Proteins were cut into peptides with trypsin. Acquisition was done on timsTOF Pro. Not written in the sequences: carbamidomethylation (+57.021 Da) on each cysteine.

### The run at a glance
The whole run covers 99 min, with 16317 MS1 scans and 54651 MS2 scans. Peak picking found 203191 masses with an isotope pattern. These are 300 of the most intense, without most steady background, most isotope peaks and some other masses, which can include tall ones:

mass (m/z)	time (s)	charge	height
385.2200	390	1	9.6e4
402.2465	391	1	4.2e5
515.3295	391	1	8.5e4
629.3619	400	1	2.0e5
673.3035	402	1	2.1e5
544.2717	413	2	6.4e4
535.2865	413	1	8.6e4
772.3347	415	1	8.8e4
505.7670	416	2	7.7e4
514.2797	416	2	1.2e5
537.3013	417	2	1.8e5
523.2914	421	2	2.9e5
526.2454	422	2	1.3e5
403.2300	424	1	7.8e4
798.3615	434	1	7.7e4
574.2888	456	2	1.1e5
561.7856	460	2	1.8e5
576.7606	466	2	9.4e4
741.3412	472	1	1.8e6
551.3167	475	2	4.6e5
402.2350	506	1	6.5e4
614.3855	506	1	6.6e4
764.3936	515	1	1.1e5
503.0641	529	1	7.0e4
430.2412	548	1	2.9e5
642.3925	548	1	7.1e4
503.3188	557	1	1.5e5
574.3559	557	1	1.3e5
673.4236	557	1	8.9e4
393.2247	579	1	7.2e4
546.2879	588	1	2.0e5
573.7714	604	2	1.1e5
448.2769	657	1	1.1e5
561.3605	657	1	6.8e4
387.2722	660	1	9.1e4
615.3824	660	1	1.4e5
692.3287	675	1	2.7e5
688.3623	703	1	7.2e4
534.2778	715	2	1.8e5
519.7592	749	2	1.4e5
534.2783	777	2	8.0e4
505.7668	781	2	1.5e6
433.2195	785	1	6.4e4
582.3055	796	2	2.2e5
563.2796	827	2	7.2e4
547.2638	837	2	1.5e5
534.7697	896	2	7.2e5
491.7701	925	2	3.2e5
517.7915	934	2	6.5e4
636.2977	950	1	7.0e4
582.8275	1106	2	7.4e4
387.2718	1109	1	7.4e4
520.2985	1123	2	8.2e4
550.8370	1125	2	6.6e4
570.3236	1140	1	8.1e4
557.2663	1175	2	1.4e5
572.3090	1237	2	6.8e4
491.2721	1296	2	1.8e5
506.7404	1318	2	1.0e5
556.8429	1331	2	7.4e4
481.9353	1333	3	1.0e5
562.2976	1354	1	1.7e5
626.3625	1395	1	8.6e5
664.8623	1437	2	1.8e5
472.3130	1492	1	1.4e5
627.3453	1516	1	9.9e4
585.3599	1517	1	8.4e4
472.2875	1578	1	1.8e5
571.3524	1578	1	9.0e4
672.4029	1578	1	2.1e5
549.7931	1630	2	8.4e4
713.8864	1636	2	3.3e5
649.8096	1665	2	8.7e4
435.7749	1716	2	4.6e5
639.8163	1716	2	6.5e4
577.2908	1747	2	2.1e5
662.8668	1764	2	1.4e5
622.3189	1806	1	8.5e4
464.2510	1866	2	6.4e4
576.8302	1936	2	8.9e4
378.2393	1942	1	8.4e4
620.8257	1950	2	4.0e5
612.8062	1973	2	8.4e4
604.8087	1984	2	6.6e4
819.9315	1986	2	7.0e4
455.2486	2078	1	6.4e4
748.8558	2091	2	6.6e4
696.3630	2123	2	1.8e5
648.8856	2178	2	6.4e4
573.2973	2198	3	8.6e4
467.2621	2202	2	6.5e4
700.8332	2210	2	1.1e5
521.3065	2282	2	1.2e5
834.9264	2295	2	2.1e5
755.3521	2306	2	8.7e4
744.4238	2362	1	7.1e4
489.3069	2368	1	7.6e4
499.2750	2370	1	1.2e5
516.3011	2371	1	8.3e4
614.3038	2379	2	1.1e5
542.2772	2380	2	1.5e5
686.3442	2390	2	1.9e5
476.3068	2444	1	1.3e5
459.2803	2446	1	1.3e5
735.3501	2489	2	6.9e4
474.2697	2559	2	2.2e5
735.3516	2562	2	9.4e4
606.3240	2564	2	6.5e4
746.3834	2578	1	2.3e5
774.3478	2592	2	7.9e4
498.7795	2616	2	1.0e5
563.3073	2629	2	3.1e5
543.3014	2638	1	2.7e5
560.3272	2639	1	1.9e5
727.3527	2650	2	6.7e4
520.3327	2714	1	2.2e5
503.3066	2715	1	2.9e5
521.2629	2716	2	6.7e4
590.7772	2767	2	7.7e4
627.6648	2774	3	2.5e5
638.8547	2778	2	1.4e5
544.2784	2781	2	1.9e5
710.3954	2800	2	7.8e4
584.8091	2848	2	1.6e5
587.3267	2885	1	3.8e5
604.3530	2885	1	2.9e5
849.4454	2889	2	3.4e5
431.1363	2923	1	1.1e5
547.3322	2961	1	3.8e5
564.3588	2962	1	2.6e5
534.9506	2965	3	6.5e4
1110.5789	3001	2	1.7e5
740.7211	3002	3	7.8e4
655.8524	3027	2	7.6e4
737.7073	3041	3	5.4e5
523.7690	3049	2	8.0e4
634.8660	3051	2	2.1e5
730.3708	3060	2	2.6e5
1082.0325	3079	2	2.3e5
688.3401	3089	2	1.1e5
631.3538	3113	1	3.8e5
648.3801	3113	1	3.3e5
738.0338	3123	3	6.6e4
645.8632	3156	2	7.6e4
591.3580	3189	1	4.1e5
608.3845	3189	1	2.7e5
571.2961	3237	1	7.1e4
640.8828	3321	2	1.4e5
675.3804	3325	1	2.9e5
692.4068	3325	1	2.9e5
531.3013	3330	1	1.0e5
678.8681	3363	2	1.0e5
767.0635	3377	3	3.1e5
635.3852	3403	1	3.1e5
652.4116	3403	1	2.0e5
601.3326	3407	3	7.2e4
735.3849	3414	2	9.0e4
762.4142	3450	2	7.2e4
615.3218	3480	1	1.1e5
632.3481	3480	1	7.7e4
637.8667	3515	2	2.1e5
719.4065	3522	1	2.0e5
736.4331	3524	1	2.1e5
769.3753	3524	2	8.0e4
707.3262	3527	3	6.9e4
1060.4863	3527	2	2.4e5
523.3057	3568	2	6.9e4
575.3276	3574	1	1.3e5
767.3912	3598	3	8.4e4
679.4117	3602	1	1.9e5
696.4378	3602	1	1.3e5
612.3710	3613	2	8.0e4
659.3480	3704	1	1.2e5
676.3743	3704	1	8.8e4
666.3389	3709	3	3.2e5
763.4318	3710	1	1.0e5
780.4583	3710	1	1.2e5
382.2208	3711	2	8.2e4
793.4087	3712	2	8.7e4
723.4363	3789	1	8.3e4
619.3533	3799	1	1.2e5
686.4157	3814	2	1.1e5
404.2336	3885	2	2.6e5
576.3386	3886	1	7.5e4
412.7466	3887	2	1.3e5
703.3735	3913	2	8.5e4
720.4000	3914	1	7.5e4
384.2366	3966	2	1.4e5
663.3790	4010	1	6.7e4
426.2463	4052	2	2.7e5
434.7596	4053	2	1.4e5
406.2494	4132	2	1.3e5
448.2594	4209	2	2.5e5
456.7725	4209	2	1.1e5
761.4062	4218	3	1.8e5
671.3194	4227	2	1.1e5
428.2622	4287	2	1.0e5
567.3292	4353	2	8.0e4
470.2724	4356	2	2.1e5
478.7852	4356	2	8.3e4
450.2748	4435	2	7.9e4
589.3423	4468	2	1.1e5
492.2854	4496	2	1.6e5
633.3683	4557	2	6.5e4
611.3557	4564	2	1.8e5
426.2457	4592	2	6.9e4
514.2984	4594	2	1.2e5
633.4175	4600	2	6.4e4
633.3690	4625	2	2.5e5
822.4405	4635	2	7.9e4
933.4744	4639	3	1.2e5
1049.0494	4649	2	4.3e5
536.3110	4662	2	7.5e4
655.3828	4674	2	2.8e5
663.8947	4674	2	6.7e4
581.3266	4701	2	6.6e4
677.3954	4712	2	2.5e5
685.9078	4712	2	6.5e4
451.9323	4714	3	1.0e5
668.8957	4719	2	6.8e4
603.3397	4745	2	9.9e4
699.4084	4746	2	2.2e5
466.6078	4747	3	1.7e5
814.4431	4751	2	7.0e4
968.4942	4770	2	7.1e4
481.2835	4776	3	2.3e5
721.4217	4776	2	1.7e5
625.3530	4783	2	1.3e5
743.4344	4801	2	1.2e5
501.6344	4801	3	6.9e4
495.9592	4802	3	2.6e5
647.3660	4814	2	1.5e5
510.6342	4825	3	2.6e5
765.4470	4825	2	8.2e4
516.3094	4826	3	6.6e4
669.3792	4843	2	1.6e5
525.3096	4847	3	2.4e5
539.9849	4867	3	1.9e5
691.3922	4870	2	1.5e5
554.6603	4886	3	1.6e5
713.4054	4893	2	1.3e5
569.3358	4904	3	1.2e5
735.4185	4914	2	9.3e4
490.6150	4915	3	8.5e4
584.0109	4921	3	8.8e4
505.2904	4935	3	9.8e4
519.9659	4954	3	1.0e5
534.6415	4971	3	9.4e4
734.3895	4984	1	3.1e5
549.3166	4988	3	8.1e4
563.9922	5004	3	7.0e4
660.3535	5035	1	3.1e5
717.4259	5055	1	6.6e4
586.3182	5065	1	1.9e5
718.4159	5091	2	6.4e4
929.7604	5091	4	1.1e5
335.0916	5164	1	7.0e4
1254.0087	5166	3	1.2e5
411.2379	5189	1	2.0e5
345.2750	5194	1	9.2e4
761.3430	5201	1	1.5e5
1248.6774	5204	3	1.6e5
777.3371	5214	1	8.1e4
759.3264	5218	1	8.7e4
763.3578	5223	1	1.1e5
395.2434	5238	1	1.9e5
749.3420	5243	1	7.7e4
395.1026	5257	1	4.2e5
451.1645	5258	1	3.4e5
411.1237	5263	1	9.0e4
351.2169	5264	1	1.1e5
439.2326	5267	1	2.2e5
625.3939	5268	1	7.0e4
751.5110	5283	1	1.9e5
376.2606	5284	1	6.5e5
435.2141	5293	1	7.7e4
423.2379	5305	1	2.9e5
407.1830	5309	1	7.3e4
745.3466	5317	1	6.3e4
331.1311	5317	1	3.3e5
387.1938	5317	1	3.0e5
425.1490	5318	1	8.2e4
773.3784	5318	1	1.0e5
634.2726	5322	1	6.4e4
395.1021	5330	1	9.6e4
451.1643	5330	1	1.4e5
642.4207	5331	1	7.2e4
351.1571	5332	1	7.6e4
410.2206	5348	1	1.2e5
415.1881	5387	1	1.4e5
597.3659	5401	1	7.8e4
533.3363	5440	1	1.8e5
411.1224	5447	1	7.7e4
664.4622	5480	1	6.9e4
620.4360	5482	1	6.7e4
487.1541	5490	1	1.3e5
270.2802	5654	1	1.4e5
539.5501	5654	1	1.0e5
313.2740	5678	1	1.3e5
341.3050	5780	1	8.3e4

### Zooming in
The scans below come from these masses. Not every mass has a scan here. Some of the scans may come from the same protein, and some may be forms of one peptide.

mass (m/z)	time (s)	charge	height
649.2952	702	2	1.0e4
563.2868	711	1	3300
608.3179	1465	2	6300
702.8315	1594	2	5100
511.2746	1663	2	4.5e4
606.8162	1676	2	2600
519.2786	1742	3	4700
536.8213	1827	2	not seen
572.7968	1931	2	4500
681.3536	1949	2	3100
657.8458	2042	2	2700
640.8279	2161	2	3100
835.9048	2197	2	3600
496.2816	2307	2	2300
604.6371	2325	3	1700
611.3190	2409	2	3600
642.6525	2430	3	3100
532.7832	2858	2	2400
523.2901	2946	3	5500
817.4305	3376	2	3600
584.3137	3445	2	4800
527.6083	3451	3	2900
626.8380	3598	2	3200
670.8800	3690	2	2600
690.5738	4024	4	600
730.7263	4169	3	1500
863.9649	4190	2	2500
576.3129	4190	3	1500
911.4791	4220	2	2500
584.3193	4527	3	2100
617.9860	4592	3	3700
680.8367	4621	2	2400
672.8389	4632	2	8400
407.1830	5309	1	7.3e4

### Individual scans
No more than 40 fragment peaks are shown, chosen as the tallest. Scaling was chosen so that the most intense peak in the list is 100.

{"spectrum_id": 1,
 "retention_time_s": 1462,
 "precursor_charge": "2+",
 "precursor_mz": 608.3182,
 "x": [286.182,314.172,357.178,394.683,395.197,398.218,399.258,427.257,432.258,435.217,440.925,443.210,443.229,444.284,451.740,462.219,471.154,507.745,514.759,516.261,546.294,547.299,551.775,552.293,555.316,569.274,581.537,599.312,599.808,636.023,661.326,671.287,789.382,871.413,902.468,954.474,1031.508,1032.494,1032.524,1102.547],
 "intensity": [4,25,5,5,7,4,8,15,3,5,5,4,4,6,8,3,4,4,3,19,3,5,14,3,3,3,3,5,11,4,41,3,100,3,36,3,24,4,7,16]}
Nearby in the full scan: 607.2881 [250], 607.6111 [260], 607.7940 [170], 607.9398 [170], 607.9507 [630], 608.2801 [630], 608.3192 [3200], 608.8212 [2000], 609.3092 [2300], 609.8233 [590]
Putative peptide: LAEIQDNSIGR
Match confidence: 0.99
Matched peaks: 432.258: y4, 546.294: y5, 661.326: y6, 789.382: y7, 395.197: y7²⁺, 902.468: y8, 451.740: y8²⁺, 1031.508: y9, 516.261: y9²⁺, 1102.547: y10, 551.775: y10²⁺, 314.172: b3, 427.257: b4, 555.316: b5, 871.413: b8, 443.229: y8-NH3²⁺, 507.745: y9-NH3²⁺, 399.258: a4, 599.312: p-H2O²⁺, 599.808: p-NH3²⁺, 357.178: internal IQD

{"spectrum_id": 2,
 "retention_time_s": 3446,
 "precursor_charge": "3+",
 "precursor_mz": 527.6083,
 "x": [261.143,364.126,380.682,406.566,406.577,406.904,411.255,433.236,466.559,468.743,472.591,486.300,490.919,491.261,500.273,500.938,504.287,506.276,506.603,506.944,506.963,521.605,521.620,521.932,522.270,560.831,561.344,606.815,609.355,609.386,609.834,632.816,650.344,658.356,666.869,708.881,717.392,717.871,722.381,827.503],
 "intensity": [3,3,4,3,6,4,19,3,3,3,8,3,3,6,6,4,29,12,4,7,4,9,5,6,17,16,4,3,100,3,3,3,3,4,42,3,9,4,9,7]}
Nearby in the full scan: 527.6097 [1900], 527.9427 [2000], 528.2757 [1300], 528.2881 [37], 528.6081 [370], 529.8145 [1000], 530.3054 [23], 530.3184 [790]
Putative peptide: M(ox)TDPIADYLTRLR
Match confidence: 0.99
Matched peaks: 411.255: y6²⁺, 504.287: y8²⁺, 560.831: y9²⁺, 609.355: y10²⁺, 666.869: y11²⁺, 717.392: y12²⁺, 658.356: y11-NH3²⁺, 708.881: y12-NH3²⁺, 506.276: p-CH4SO³⁺, 521.605: p-H2O³⁺, 521.932: p-NH3³⁺

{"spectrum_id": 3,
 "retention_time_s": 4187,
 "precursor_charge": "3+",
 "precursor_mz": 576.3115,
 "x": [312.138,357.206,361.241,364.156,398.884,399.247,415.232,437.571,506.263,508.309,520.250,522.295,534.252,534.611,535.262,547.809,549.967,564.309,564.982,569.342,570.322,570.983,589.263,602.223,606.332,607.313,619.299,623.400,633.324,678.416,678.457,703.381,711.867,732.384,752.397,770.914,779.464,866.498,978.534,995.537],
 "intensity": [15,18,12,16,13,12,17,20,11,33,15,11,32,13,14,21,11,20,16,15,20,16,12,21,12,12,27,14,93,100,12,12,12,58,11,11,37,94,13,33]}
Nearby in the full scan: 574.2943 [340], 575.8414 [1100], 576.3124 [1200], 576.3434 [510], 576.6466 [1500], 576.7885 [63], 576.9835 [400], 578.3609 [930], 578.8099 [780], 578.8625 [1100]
Putative peptide: IGAEYVVESTGLFLTK
Match confidence: 0.99
Matched peaks: 361.241: y3, 508.309: y4, 678.416: y6, 779.464: y7, 866.498: y8, 995.537: y9, 547.809: y10²⁺, 534.252: b5, 633.324: b6, 732.384: b7

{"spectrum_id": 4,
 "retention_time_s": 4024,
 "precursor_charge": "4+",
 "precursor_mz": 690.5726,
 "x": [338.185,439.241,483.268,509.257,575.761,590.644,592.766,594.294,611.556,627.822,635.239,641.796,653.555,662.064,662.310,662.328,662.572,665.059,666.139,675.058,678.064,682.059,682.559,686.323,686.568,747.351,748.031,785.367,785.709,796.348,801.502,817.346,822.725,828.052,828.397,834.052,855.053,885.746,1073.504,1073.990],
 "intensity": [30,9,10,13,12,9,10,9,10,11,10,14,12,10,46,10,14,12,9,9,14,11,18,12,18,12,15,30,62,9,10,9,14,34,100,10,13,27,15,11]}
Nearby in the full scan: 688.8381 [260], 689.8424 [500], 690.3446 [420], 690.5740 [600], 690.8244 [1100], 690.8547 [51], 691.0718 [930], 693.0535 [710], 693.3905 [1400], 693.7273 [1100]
Putative peptide: NYQNDGDSVYRLFYDTIKGGDYR
Match confidence: 0.90
Matched peaks: 338.185: y2, 594.294: y10²⁺, 747.351: y19³⁺, 785.367: y20³⁺, 828.052: y21³⁺, 635.239: b5, 686.323: p-NH3⁴⁺

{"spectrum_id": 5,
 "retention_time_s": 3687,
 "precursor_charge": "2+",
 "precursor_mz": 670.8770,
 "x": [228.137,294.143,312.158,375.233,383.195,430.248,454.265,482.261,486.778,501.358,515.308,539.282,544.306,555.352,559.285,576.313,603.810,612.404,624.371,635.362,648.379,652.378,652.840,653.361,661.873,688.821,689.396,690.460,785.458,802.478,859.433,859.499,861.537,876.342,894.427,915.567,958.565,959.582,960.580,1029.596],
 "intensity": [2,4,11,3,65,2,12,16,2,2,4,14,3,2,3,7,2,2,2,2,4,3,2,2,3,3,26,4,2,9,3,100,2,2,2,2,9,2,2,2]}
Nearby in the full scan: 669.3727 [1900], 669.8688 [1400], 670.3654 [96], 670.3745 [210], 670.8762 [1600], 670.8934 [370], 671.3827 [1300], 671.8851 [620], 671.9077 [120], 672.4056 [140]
Putative peptide: unknown

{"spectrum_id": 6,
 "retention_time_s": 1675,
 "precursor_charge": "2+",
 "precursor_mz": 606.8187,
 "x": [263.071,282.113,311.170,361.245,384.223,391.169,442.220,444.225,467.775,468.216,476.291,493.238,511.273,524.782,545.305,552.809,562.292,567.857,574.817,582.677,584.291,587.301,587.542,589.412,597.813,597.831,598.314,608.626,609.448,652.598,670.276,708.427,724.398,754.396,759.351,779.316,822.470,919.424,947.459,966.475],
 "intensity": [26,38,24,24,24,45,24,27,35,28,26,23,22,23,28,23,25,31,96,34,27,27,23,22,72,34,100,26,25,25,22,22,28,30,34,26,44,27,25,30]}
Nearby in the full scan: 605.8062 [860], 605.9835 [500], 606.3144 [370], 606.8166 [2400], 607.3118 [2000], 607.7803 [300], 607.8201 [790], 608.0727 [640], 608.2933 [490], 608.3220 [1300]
Putative peptide: M(ox)DKNISFTLK
Match confidence: 0.90
Matched peaks: 361.245: y3, 708.427: y6, 822.470: y7, 263.071: b2, 391.169: b3, 524.782: y9-NH3²⁺, 468.216: b8-H2O²⁺, 574.817: p-CH4SO²⁺, 597.813: p-H2O²⁺, 598.314: p-NH3²⁺

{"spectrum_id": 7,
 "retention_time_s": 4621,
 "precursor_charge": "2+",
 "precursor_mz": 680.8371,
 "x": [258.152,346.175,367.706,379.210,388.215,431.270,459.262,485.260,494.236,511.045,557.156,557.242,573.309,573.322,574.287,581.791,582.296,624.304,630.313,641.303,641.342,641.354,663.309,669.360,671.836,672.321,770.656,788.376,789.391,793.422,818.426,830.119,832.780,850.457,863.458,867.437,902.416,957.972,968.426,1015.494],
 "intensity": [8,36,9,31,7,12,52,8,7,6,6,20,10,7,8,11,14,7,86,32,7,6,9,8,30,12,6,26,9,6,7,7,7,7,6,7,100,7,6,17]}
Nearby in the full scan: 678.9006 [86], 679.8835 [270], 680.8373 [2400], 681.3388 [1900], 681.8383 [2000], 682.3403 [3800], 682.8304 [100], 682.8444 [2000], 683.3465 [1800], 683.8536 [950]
Putative peptide: VP(ox)FVNFFDGFR
Match confidence: 0.70
Matched peaks: 379.210: y3, 494.236: y4, 641.303: y5, 788.376: y6, 902.416: y7, 459.262: b4, 573.309: b5, 867.437: b7, 671.836: p-H2O²⁺, 672.321: p-NH3²⁺

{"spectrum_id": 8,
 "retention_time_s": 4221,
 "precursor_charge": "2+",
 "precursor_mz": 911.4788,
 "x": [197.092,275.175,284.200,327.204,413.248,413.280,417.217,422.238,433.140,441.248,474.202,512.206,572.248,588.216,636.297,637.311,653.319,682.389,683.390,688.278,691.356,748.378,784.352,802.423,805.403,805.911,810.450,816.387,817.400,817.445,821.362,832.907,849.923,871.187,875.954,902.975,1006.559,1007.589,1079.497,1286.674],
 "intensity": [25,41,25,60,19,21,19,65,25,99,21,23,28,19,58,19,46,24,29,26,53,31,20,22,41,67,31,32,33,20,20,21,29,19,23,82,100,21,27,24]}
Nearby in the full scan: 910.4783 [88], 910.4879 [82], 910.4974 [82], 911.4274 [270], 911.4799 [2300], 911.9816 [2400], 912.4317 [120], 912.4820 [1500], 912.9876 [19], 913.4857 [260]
Putative peptide: IVNNPDYPVQFLFAGK
Match confidence: 0.99
Matched peaks: 275.175: y3, 422.238: y4, 682.389: y6, 810.450: y7, 1006.559: y9, 691.356: y12²⁺, 748.378: y13²⁺, 805.403: y14²⁺, 327.204: b3, 441.248: b4, 653.319: b6, 816.387: b7, 636.297: b6-NH3, 413.248: a4, 902.975: p-NH3²⁺, 805.911: y14²⁺+i

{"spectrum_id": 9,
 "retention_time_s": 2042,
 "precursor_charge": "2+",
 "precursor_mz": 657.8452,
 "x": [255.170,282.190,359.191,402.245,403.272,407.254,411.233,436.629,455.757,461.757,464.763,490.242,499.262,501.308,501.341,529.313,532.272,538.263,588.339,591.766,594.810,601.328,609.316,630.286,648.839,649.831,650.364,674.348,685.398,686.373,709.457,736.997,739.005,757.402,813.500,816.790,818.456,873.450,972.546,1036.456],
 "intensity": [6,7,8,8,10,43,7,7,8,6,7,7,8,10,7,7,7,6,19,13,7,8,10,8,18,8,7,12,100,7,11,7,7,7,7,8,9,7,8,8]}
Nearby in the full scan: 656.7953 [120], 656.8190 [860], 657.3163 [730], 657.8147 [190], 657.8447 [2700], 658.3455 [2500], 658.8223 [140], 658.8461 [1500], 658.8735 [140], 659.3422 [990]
Putative peptide: (pyro)-QQFDKPSVLNR
Match confidence: 0.99
Matched peaks: 402.245: y3, 501.308: y4, 588.339: y5, 685.398: y6, 813.500: y7, 407.254: y7²⁺, 464.763: y8²⁺, 630.286: b5, 455.757: y8-H2O²⁺, 648.839: p-H2O²⁺

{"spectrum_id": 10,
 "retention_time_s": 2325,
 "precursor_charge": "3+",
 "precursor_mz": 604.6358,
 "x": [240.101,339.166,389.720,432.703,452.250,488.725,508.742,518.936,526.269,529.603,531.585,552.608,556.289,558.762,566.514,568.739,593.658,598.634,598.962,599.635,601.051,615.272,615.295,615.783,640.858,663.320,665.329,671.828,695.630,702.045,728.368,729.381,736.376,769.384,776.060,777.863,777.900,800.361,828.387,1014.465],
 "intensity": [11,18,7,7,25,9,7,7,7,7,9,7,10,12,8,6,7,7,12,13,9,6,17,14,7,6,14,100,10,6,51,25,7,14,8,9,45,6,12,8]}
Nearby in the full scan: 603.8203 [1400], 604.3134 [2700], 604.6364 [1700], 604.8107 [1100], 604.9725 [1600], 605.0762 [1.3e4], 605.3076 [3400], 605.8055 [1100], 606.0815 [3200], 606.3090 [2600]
Putative peptide: EQVILNTWYGGEM(ox)KK
Match confidence: 0.99
Matched peaks: 665.329: y6, 828.387: y7, 1014.465: y8, 615.295: y10²⁺, 671.828: y11²⁺, 728.368: y12²⁺, 777.900: y13²⁺, 518.936: y13³⁺, 663.320: y11-NH3²⁺, 769.384: y13-NH3²⁺, 240.101: b2-H2O, 339.166: b3-H2O, 452.250: b4-H2O, 598.634: p-H2O³⁺, 598.962: p-NH3³⁺

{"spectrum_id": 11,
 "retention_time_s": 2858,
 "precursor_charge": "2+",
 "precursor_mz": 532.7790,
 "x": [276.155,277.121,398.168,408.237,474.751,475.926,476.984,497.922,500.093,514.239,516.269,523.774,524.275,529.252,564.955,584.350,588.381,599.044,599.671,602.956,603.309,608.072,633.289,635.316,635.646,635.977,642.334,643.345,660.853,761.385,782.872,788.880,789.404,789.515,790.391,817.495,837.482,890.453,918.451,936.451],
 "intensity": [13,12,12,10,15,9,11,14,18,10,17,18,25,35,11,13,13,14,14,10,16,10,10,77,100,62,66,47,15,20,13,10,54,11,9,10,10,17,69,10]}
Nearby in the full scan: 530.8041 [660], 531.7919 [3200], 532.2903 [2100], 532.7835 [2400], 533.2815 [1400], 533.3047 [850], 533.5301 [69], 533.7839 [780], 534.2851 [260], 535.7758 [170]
Putative peptide: (pyro)-QFRNLFEK
Match confidence: 0.50
Matched peaks: 276.155: y2, 529.252: b4, 642.334: b5, 789.404: b6, 918.451: b7, 890.453: a7, 523.774: p-H2O²⁺

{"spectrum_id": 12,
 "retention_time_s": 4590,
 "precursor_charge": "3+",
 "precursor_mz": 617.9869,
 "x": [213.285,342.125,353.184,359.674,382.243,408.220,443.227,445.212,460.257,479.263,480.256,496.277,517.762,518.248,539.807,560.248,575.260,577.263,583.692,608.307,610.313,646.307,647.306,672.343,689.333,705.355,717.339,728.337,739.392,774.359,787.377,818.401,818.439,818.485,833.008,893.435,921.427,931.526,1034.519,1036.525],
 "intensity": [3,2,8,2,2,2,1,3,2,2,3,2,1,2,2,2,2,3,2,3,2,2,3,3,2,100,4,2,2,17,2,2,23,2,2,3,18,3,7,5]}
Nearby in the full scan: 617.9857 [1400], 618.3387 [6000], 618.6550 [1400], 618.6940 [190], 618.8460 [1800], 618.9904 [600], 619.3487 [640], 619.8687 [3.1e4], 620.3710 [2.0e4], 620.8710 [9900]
Putative peptide: no reliable match

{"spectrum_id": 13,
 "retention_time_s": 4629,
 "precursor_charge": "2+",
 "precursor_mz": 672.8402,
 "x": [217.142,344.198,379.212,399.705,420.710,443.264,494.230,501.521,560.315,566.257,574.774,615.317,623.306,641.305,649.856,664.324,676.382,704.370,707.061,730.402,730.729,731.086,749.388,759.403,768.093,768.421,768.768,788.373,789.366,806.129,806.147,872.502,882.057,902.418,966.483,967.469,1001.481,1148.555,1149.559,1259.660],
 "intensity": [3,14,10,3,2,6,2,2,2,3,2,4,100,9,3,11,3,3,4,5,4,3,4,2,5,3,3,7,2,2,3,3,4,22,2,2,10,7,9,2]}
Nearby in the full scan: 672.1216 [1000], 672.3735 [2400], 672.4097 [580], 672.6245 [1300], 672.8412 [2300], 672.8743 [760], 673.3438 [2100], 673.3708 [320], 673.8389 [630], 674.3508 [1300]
Putative peptide: VPFVNFFDGFR
Match confidence: 0.99
Matched peaks: 379.212: y3, 494.230: y4, 641.305: y5, 788.373: y6, 902.418: y7, 1001.481: y8, 1148.555: y9, 574.774: y9²⁺, 623.306: y10²⁺, 344.198: b3, 443.264: b4, 704.370: b6, 966.483: b8, 566.257: y9-NH3²⁺, 676.382: a6, 664.324: p-NH3²⁺, 1149.559: y9+i

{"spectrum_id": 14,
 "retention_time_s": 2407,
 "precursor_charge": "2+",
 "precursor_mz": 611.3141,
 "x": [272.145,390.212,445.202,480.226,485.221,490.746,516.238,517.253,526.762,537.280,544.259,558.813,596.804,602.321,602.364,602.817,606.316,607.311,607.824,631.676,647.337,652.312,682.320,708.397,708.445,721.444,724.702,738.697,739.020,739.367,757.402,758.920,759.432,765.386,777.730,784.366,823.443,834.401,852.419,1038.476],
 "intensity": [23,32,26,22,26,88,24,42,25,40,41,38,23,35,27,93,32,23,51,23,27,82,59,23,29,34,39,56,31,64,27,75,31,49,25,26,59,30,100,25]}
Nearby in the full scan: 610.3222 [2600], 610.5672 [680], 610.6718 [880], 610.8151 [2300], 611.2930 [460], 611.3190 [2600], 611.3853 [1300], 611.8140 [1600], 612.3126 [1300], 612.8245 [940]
Putative peptide: GLAQSIDFTGGR
Match confidence: 0.99
Matched peaks: 390.212: y4, 537.280: y5, 652.312: y6, 765.386: y7, 852.419: y8, 490.746: y9²⁺, 834.401: y8-H2O, 517.253: y10-H2O²⁺, 602.321: p-H2O²⁺

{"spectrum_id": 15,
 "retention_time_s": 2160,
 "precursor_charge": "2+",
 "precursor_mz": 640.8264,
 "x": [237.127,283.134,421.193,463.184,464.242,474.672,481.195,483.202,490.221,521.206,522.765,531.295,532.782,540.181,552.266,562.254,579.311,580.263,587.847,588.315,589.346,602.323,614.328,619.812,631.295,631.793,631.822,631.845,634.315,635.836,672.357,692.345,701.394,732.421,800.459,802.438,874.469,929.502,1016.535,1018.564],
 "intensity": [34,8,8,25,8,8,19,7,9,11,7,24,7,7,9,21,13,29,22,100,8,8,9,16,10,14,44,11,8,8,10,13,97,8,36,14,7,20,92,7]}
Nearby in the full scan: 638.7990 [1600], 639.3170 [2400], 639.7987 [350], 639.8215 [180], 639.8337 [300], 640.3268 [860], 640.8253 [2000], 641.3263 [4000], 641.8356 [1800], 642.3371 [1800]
Putative peptide: TYSEVIGNIQ(deam)R
Match confidence: 0.65
Not ruled out: TYSEVIGN(deam)IQR (confidence 0.30)
Same sequence; the site is what is uncertain.
Matched peaks, assuming the first: 531.295: y4, 588.315: y5, 701.394: y6, 800.459: y7, 929.502: y8, 1016.535: y9, 481.195: b4, 580.263: b5, 463.184: b4-H2O, 562.254: b5-H2O, 237.127: a2, 552.266: a5, 631.822: p-H2O²⁺

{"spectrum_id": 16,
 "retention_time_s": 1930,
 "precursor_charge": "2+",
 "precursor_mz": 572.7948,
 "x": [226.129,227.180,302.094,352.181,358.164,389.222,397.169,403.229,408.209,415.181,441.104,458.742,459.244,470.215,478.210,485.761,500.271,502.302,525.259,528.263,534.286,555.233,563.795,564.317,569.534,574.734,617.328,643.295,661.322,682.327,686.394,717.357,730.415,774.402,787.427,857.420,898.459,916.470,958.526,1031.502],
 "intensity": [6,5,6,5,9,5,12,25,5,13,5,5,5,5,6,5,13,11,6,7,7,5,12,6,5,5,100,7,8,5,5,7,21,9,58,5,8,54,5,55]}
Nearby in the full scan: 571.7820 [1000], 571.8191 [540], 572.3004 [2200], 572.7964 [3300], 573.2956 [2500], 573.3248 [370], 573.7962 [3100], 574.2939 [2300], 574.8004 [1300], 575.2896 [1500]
Putative peptide: IDEGIDVVER
Match confidence: 0.99
Matched peaks: 403.229: y3, 502.302: y4, 617.328: y5, 730.415: y6, 787.427: y7, 916.470: y8, 458.742: y8²⁺, 1031.502: y9, 358.164: b3, 415.181: b4, 528.263: b5, 643.295: b6, 898.459: y8-H2O, 397.169: b4-H2O, 500.271: a5, 563.795: p-H2O²⁺, 459.244: y8²⁺+i

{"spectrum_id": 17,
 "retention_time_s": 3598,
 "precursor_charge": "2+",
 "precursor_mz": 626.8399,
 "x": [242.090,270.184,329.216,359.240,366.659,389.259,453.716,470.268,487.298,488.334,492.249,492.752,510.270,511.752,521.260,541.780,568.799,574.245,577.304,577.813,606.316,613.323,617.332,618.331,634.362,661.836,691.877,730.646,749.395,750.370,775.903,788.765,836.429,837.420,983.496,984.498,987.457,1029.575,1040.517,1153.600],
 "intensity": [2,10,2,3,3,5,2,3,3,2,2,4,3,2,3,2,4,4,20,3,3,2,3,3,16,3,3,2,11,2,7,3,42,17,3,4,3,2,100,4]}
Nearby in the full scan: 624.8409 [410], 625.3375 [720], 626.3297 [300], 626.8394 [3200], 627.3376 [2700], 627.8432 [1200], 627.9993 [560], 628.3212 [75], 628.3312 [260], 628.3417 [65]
Putative peptide: VLGFSDFQIAR
Match confidence: 0.99
Matched peaks: 359.240: y3, 487.298: y4, 634.362: y5, 749.395: y6, 836.429: y7, 983.496: y8, 492.249: y8²⁺, 1040.517: y9, 1153.600: y10, 577.304: y10²⁺, 270.184: b3, 470.268: y4-NH3, 511.752: y9-H2O²⁺, 618.331: p-NH3²⁺

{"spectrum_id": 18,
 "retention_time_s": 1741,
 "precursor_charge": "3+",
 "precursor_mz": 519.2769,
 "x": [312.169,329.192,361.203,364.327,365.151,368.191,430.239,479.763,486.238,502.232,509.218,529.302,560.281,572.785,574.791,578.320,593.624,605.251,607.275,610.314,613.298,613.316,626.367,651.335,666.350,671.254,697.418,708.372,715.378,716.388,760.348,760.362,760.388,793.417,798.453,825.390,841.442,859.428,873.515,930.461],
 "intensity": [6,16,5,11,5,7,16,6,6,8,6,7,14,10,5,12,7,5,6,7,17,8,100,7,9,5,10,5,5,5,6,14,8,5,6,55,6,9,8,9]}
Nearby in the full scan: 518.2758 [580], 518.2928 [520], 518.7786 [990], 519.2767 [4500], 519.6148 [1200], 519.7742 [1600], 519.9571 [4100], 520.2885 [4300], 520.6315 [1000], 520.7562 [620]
Putative peptide: GKGAP(ox)EGFVAPVTPGR
Match confidence: 0.35
Matched peaks: 329.192: y3, 430.239: y4, 529.302: y5, 626.367: y6, 613.298: b7, 760.362: b8, 859.428: b9, 930.461: b10, 312.169: y3-NH3, 613.316: y12-NH3²⁺

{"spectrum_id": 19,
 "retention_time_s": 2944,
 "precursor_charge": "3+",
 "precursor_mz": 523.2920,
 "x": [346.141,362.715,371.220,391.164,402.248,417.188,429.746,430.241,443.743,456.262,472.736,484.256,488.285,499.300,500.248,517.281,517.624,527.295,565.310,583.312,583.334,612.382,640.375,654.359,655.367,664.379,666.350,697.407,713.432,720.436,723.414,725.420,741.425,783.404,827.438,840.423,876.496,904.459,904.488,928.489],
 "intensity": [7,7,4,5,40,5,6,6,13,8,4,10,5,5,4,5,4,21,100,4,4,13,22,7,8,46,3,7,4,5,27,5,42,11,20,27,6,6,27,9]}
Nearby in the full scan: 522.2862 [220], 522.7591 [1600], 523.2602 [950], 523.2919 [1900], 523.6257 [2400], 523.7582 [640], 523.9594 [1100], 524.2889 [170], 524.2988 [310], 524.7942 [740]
Putative peptide: RGEIALTYVYGIGR
Match confidence: 0.99
Matched peaks: 402.248: y4, 565.310: y5, 664.379: y6, 827.438: y7, 928.489: y8, 456.262: b4, 527.295: b5, 640.375: b6, 741.425: b7, 371.220: b7²⁺, 904.488: b8, 723.414: b7-H2O, 443.743: b8-H2O²⁺, 499.300: a5, 612.382: a6, 713.432: a7, 876.496: a8, 517.281: p-H2O³⁺

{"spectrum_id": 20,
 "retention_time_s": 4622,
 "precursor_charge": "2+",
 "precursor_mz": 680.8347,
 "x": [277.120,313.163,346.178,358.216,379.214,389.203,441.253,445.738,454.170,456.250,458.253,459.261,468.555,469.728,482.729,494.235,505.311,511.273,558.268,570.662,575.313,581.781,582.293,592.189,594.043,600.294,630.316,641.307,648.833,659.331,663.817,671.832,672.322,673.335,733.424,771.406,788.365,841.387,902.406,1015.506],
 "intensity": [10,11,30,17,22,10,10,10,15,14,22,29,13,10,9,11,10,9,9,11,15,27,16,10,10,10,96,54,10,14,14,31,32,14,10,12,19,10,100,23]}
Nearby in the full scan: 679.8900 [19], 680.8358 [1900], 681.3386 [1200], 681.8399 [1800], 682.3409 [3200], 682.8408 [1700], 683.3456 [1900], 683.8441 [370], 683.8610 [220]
Compared with scan 13, the neutral mass is about 15.99 Da heavier. Shared peaks include scan 13's y3, y4, y5, y6 and y7. Moved by the same mass: scan 13's b4 to 459.261.
Putative peptide: VP(ox)FVNFFDGFR
Match confidence: 0.65
Matched peaks: 379.214: y3, 494.235: y4, 641.307: y5, 788.365: y6, 902.406: y7, 459.261: b4, 441.253: b4-H2O, 671.832: p-H2O²⁺, 672.322: p-NH3²⁺

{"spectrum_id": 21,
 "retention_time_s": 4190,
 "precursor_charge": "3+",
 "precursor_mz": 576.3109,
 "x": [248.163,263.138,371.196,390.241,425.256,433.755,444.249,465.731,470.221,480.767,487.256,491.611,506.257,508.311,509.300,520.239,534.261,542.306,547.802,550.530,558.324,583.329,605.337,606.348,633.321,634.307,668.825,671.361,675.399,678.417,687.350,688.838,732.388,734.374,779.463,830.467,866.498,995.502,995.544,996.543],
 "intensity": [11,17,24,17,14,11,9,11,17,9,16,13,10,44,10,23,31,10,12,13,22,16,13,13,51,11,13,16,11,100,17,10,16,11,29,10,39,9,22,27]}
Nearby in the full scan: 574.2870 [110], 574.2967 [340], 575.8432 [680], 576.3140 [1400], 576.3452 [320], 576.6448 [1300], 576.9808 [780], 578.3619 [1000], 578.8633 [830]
The same precursor as scan 3 and at about the same time. Recurring here: scan 3's b6, b7, y4, y6, y7, y8, y9 and y10²⁺.
Putative peptide: IGAEYVVESTGLFLTK
Match confidence: 0.99
Matched peaks: 248.163: y2, 508.311: y4, 678.417: y6, 779.463: y7, 390.241: y7²⁺, 866.498: y8, 433.755: y8²⁺, 995.544: y9, 547.802: y10²⁺, 371.196: b4, 534.261: b5, 633.321: b6, 732.388: b7, 506.257: a5, 263.138: internal YV, 996.543: y9+i

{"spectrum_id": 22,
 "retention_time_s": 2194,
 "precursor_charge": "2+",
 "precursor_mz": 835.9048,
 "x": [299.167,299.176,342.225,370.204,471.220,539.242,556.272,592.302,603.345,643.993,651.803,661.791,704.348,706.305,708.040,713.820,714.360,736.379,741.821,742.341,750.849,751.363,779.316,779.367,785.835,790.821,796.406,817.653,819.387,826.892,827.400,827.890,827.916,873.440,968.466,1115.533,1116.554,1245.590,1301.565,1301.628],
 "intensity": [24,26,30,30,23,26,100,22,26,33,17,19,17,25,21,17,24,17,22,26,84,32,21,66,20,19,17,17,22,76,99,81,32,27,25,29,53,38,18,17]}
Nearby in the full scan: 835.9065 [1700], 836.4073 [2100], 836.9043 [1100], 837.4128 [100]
Putative peptide: IGQAGEFDYSGSQALK
Match confidence: 0.85
Matched peaks: 603.345: y6, 968.466: y9, 1115.533: y10, 750.849: y14²⁺, 779.367: y15²⁺, 299.167: b3, 370.204: b4, 556.272: b6, 742.341: y14-NH3²⁺, 539.242: b6-NH3, 826.892: p-H2O²⁺, 827.400: p-NH3²⁺

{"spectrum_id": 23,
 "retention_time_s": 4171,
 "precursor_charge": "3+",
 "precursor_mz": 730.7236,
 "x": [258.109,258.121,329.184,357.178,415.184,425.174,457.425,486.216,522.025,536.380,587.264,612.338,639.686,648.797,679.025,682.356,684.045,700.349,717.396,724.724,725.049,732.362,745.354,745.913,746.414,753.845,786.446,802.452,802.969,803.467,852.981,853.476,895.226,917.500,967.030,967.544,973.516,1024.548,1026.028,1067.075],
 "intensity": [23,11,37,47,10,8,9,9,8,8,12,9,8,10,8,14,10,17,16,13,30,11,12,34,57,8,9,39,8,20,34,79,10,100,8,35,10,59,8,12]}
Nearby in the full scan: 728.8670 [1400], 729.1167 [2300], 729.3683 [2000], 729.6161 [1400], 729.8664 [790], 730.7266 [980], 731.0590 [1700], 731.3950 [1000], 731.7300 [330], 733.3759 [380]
Putative peptide: AADVETLGDLVQFNKTDLLK
Match confidence: 0.90
Matched peaks: 717.396: y12²⁺, 745.913: y13²⁺, 802.452: y14²⁺, 852.981: y15²⁺, 917.500: y16²⁺, 967.030: y17²⁺, 1024.548: y18²⁺, 258.109: b3, 357.178: b4, 486.216: b5, 587.264: b6, 700.349: b7, 329.184: a4, 724.724: p-H2O³⁺, 725.049: p-NH3³⁺, 415.184: internal ADVE, 746.414: y13²⁺+i

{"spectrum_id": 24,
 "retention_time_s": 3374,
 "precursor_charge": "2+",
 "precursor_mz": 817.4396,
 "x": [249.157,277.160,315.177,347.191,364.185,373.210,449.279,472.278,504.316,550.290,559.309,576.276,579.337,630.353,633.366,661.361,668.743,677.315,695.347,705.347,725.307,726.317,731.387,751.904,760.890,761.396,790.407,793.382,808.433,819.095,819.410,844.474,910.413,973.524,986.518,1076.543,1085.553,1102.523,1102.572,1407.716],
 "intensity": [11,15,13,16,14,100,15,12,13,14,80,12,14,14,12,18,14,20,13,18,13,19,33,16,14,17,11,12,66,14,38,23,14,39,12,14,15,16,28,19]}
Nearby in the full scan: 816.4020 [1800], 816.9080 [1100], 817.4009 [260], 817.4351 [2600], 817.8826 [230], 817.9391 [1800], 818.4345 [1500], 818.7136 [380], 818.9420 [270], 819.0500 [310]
Putative peptide: IIGTFEEITASVPEK
Match confidence: 0.99
Matched peaks: 373.210: y3, 472.278: y4, 559.309: y5, 630.353: y6, 731.387: y7, 844.474: y8, 973.524: y9, 1102.572: y10, 1407.716: y13, 760.890: y14²⁺, 661.361: b6, 790.407: b7, 1085.553: y10-NH3, 695.347: y13-H2O²⁺, 751.904: y14-H2O²⁺, 986.518: b9-H2O, 633.366: a6, 808.433: p-H2O²⁺, 761.396: y14²⁺+i

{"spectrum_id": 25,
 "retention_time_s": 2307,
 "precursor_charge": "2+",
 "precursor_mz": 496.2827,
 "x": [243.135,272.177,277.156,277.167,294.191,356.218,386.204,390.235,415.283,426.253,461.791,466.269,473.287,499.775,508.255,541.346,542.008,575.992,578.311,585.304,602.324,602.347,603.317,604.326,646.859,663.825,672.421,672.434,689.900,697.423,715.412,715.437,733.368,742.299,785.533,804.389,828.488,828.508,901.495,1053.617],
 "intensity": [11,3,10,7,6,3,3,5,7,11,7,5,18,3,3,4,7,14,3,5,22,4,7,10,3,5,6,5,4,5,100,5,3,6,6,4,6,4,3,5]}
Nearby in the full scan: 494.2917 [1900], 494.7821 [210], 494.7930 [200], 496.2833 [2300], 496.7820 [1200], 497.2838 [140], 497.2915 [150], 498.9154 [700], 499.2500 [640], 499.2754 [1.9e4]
Putative peptide: YLLEANIR
Match confidence: 0.50
Not ruled out: YLLEANLR (confidence 0.50)
These differ only by I and L, which have the same mass.
Matched peaks, assuming the first: 473.287: y4, 602.324: y5, 715.412: y6, 828.488: y7, 277.156: b2, 390.235: b3, 585.304: y5-NH3, 243.135: internal LE, 356.218: internal LLE

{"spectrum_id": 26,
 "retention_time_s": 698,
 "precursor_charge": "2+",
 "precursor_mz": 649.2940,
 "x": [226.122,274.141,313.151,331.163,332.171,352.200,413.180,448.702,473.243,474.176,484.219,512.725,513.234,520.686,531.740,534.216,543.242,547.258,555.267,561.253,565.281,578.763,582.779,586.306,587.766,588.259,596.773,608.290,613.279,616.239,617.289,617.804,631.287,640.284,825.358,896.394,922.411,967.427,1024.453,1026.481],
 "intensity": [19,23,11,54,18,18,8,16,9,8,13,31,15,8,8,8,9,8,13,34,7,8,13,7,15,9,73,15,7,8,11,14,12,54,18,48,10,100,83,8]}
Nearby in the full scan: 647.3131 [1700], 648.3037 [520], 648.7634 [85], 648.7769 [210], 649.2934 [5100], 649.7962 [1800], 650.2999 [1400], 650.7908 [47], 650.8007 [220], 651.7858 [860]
Putative peptide: TLHPDNM(ox)AAGPAS
Match confidence: 0.70
Not ruled out: TLHP(ox)DNMAAGPAS (confidence 0.30)
Same sequence; the site is what is uncertain.
Matched peaks, assuming the first: 274.141: y3, 331.163: y4, 473.243: y6, 352.200: b3, 825.358: b7, 413.180: b7²⁺, 896.394: b8, 448.702: b8²⁺, 967.427: b9, 484.219: b9²⁺, 1024.453: b10, 512.725: b10²⁺, 561.253: b11²⁺, 596.773: b12²⁺, 313.151: y4-H2O, 587.766: b12-H2O²⁺, 588.259: b12-NH3²⁺, 640.284: p-H2O²⁺, 616.239: internal PDNM(ox)AA

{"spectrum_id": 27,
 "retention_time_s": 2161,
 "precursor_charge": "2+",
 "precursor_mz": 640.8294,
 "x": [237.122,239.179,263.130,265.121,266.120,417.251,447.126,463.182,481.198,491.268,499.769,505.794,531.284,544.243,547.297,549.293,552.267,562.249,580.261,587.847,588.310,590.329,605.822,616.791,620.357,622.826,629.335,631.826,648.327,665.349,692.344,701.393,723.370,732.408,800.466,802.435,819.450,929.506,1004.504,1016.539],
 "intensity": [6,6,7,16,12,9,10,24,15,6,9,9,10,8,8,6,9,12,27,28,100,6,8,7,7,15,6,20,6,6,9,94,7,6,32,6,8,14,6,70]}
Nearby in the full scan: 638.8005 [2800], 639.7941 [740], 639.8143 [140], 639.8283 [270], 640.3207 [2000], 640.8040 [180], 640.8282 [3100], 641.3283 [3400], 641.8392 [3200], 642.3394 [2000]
Putative peptide: TYSEVIGNIQ(deam)R
Match confidence: 0.85
Not ruled out: TYSEVIGN(deam)IQR (confidence 0.10)
Same sequence; the site is what is uncertain.
Matched peaks, assuming the first: 417.251: y3, 531.284: y4, 588.310: y5, 701.393: y6, 800.466: y7, 929.506: y8, 1016.539: y9, 265.121: b2, 481.198: b4, 580.261: b5, 499.769: y9-H2O²⁺, 463.182: b4-H2O, 562.249: b5-H2O, 237.122: a2, 552.267: a5, 631.826: p-H2O²⁺

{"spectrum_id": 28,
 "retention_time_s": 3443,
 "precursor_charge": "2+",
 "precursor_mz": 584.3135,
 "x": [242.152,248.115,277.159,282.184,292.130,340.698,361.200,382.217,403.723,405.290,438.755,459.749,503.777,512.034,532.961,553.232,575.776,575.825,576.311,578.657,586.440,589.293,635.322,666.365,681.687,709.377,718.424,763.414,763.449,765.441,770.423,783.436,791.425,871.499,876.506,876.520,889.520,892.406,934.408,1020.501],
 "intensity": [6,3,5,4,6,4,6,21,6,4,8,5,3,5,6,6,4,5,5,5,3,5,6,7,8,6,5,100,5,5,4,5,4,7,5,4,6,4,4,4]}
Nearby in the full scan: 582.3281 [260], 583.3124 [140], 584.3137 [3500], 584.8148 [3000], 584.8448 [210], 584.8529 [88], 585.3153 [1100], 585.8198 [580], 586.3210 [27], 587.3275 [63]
Putative peptide: AGYLPPFFQK
Match confidence: 0.90
Matched peaks: 666.365: y5, 763.414: y6, 382.217: y6²⁺, 876.506: y7, 438.755: y7²⁺, 292.130: b3

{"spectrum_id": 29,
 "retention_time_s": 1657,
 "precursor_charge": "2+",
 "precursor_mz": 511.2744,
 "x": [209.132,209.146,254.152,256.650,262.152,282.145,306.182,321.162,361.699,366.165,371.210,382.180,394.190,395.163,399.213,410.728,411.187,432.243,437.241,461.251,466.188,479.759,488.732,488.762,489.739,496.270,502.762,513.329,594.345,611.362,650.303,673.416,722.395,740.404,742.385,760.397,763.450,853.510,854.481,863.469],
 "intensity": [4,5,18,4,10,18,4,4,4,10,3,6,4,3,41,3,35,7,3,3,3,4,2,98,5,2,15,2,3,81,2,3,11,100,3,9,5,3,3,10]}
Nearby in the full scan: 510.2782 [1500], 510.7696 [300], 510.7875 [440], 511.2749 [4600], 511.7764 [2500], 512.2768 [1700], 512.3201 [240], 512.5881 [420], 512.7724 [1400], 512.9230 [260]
Putative peptide: (pyro)-QVAELVHSR
Match confidence: 0.98
Matched peaks: 262.152: y2, 399.213: y3, 611.362: y5, 306.182: y5²⁺, 740.404: y6, 282.145: b3, 411.187: b4, 760.397: b7, 382.180: y3-NH3, 722.395: y6-H2O, 361.699: y6-H2O²⁺, 742.385: b7-H2O, 254.152: a3, 502.762: p-NH3²⁺

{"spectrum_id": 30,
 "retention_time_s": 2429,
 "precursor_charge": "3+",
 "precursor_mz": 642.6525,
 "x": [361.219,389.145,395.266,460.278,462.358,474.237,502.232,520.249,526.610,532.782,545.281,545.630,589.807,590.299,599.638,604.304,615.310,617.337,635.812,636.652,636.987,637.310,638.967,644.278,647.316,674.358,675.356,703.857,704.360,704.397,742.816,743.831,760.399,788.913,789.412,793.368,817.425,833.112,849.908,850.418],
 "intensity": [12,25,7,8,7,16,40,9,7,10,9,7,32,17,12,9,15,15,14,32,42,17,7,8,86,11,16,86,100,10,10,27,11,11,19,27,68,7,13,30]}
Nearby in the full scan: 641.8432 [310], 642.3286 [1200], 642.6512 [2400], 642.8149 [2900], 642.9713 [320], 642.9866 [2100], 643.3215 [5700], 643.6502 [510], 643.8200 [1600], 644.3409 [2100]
Putative peptide: EYGGLLDNRSFGGAQVSR
Match confidence: 0.99
Matched peaks: 361.219: y3, 617.337: y6, 674.358: y7, 532.782: y10²⁺, 589.807: y11²⁺, 647.316: y12²⁺, 703.857: y13²⁺, 760.399: y14²⁺, 788.913: y15²⁺, 817.425: y16²⁺, 545.281: y16³⁺, 599.638: y17³⁺, 520.249: b5, 389.145: b4-H2O, 502.232: b5-H2O, 615.310: b6-H2O, 636.652: p-H2O³⁺, 636.987: p-NH3³⁺, 704.360: y13²⁺+i, 789.412: y15²⁺+i

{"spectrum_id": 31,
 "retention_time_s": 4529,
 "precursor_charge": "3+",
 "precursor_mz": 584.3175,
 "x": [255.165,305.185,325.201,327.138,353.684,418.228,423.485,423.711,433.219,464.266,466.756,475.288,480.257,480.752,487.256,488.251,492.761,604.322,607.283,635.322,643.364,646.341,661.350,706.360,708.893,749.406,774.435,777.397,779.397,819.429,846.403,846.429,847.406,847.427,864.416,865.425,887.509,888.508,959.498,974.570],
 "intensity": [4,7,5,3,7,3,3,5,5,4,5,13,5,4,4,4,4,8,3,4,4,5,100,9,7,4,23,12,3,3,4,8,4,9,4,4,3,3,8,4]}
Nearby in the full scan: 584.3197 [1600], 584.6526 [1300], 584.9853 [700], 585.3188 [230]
Putative peptide: LM(ox)NIKGHRSVDSIHK
Match confidence: 0.35
Matched peaks: 819.429: y14²⁺, 488.251: b4

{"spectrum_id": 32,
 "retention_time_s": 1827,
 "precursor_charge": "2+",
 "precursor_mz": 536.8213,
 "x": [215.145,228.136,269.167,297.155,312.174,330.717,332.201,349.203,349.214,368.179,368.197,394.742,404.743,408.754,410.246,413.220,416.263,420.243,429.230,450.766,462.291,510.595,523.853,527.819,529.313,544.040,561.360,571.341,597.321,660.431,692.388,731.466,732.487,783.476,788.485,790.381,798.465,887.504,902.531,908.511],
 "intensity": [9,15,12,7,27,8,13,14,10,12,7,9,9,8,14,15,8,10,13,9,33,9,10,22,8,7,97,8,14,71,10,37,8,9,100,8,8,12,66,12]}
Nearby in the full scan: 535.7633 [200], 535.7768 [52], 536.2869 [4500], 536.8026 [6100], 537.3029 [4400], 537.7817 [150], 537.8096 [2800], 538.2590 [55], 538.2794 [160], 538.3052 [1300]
Putative peptide: GLNGAVVITTK
Match confidence: 0.99
Matched peaks: 349.203: y3, 462.291: y4, 561.360: y5, 660.431: y6, 330.717: y6²⁺, 731.466: y7, 788.485: y8, 394.742: y8²⁺, 902.531: y9, 413.220: b5, 908.511: b10-H2O, 527.819: p-H2O²⁺, 228.136: internal LN

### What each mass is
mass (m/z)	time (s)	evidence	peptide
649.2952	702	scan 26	TLHPDNM(ox)AAGPAS (site uncertain)
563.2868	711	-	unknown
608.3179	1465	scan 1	LAEIQDNSIGR
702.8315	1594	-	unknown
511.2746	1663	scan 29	(pyro)-QVAELVHSR
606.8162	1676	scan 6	M(ox)DKNISFTLK
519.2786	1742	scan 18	GKGAP(ox)EGFVAPVTPGR (only a guess)
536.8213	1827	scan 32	GLNGAVVITTK
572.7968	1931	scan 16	IDEGIDVVER
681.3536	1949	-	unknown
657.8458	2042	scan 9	(pyro)-QQFDKPSVLNR
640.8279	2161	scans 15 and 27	TYSEVIGNIQ(deam)R (site uncertain)
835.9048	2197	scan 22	IGQAGEFDYSGSQALK
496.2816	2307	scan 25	YLLEANIR (I or L uncertain)
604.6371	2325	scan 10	EQVILNTWYGGEM(ox)KK
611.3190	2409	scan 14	GLAQSIDFTGGR
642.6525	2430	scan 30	EYGGLLDNRSFGGAQVSR
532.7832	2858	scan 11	(pyro)-QFRNLFEK (uncertain)
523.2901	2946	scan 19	RGEIALTYVYGIGR
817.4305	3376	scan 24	IIGTFEEITASVPEK
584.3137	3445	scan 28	AGYLPPFFQK
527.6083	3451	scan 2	M(ox)TDPIADYLTRLR
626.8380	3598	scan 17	VLGFSDFQIAR
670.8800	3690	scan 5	unknown
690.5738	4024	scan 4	NYQNDGDSVYRLFYDTIKGGDYR
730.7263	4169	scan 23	AADVETLGDLVQFNKTDLLK
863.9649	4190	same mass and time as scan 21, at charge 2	IGAEYVVESTGLFLTK
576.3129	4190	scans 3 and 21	IGAEYVVESTGLFLTK
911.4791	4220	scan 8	IVNNPDYPVQFLFAGK
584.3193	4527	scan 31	LM(ox)NIKGHRSVDSIHK (only a guess)
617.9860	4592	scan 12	unknown
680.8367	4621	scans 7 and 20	VP(ox)FVNFFDGFR (uncertain)
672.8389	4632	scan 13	VPFVNFFDGFR
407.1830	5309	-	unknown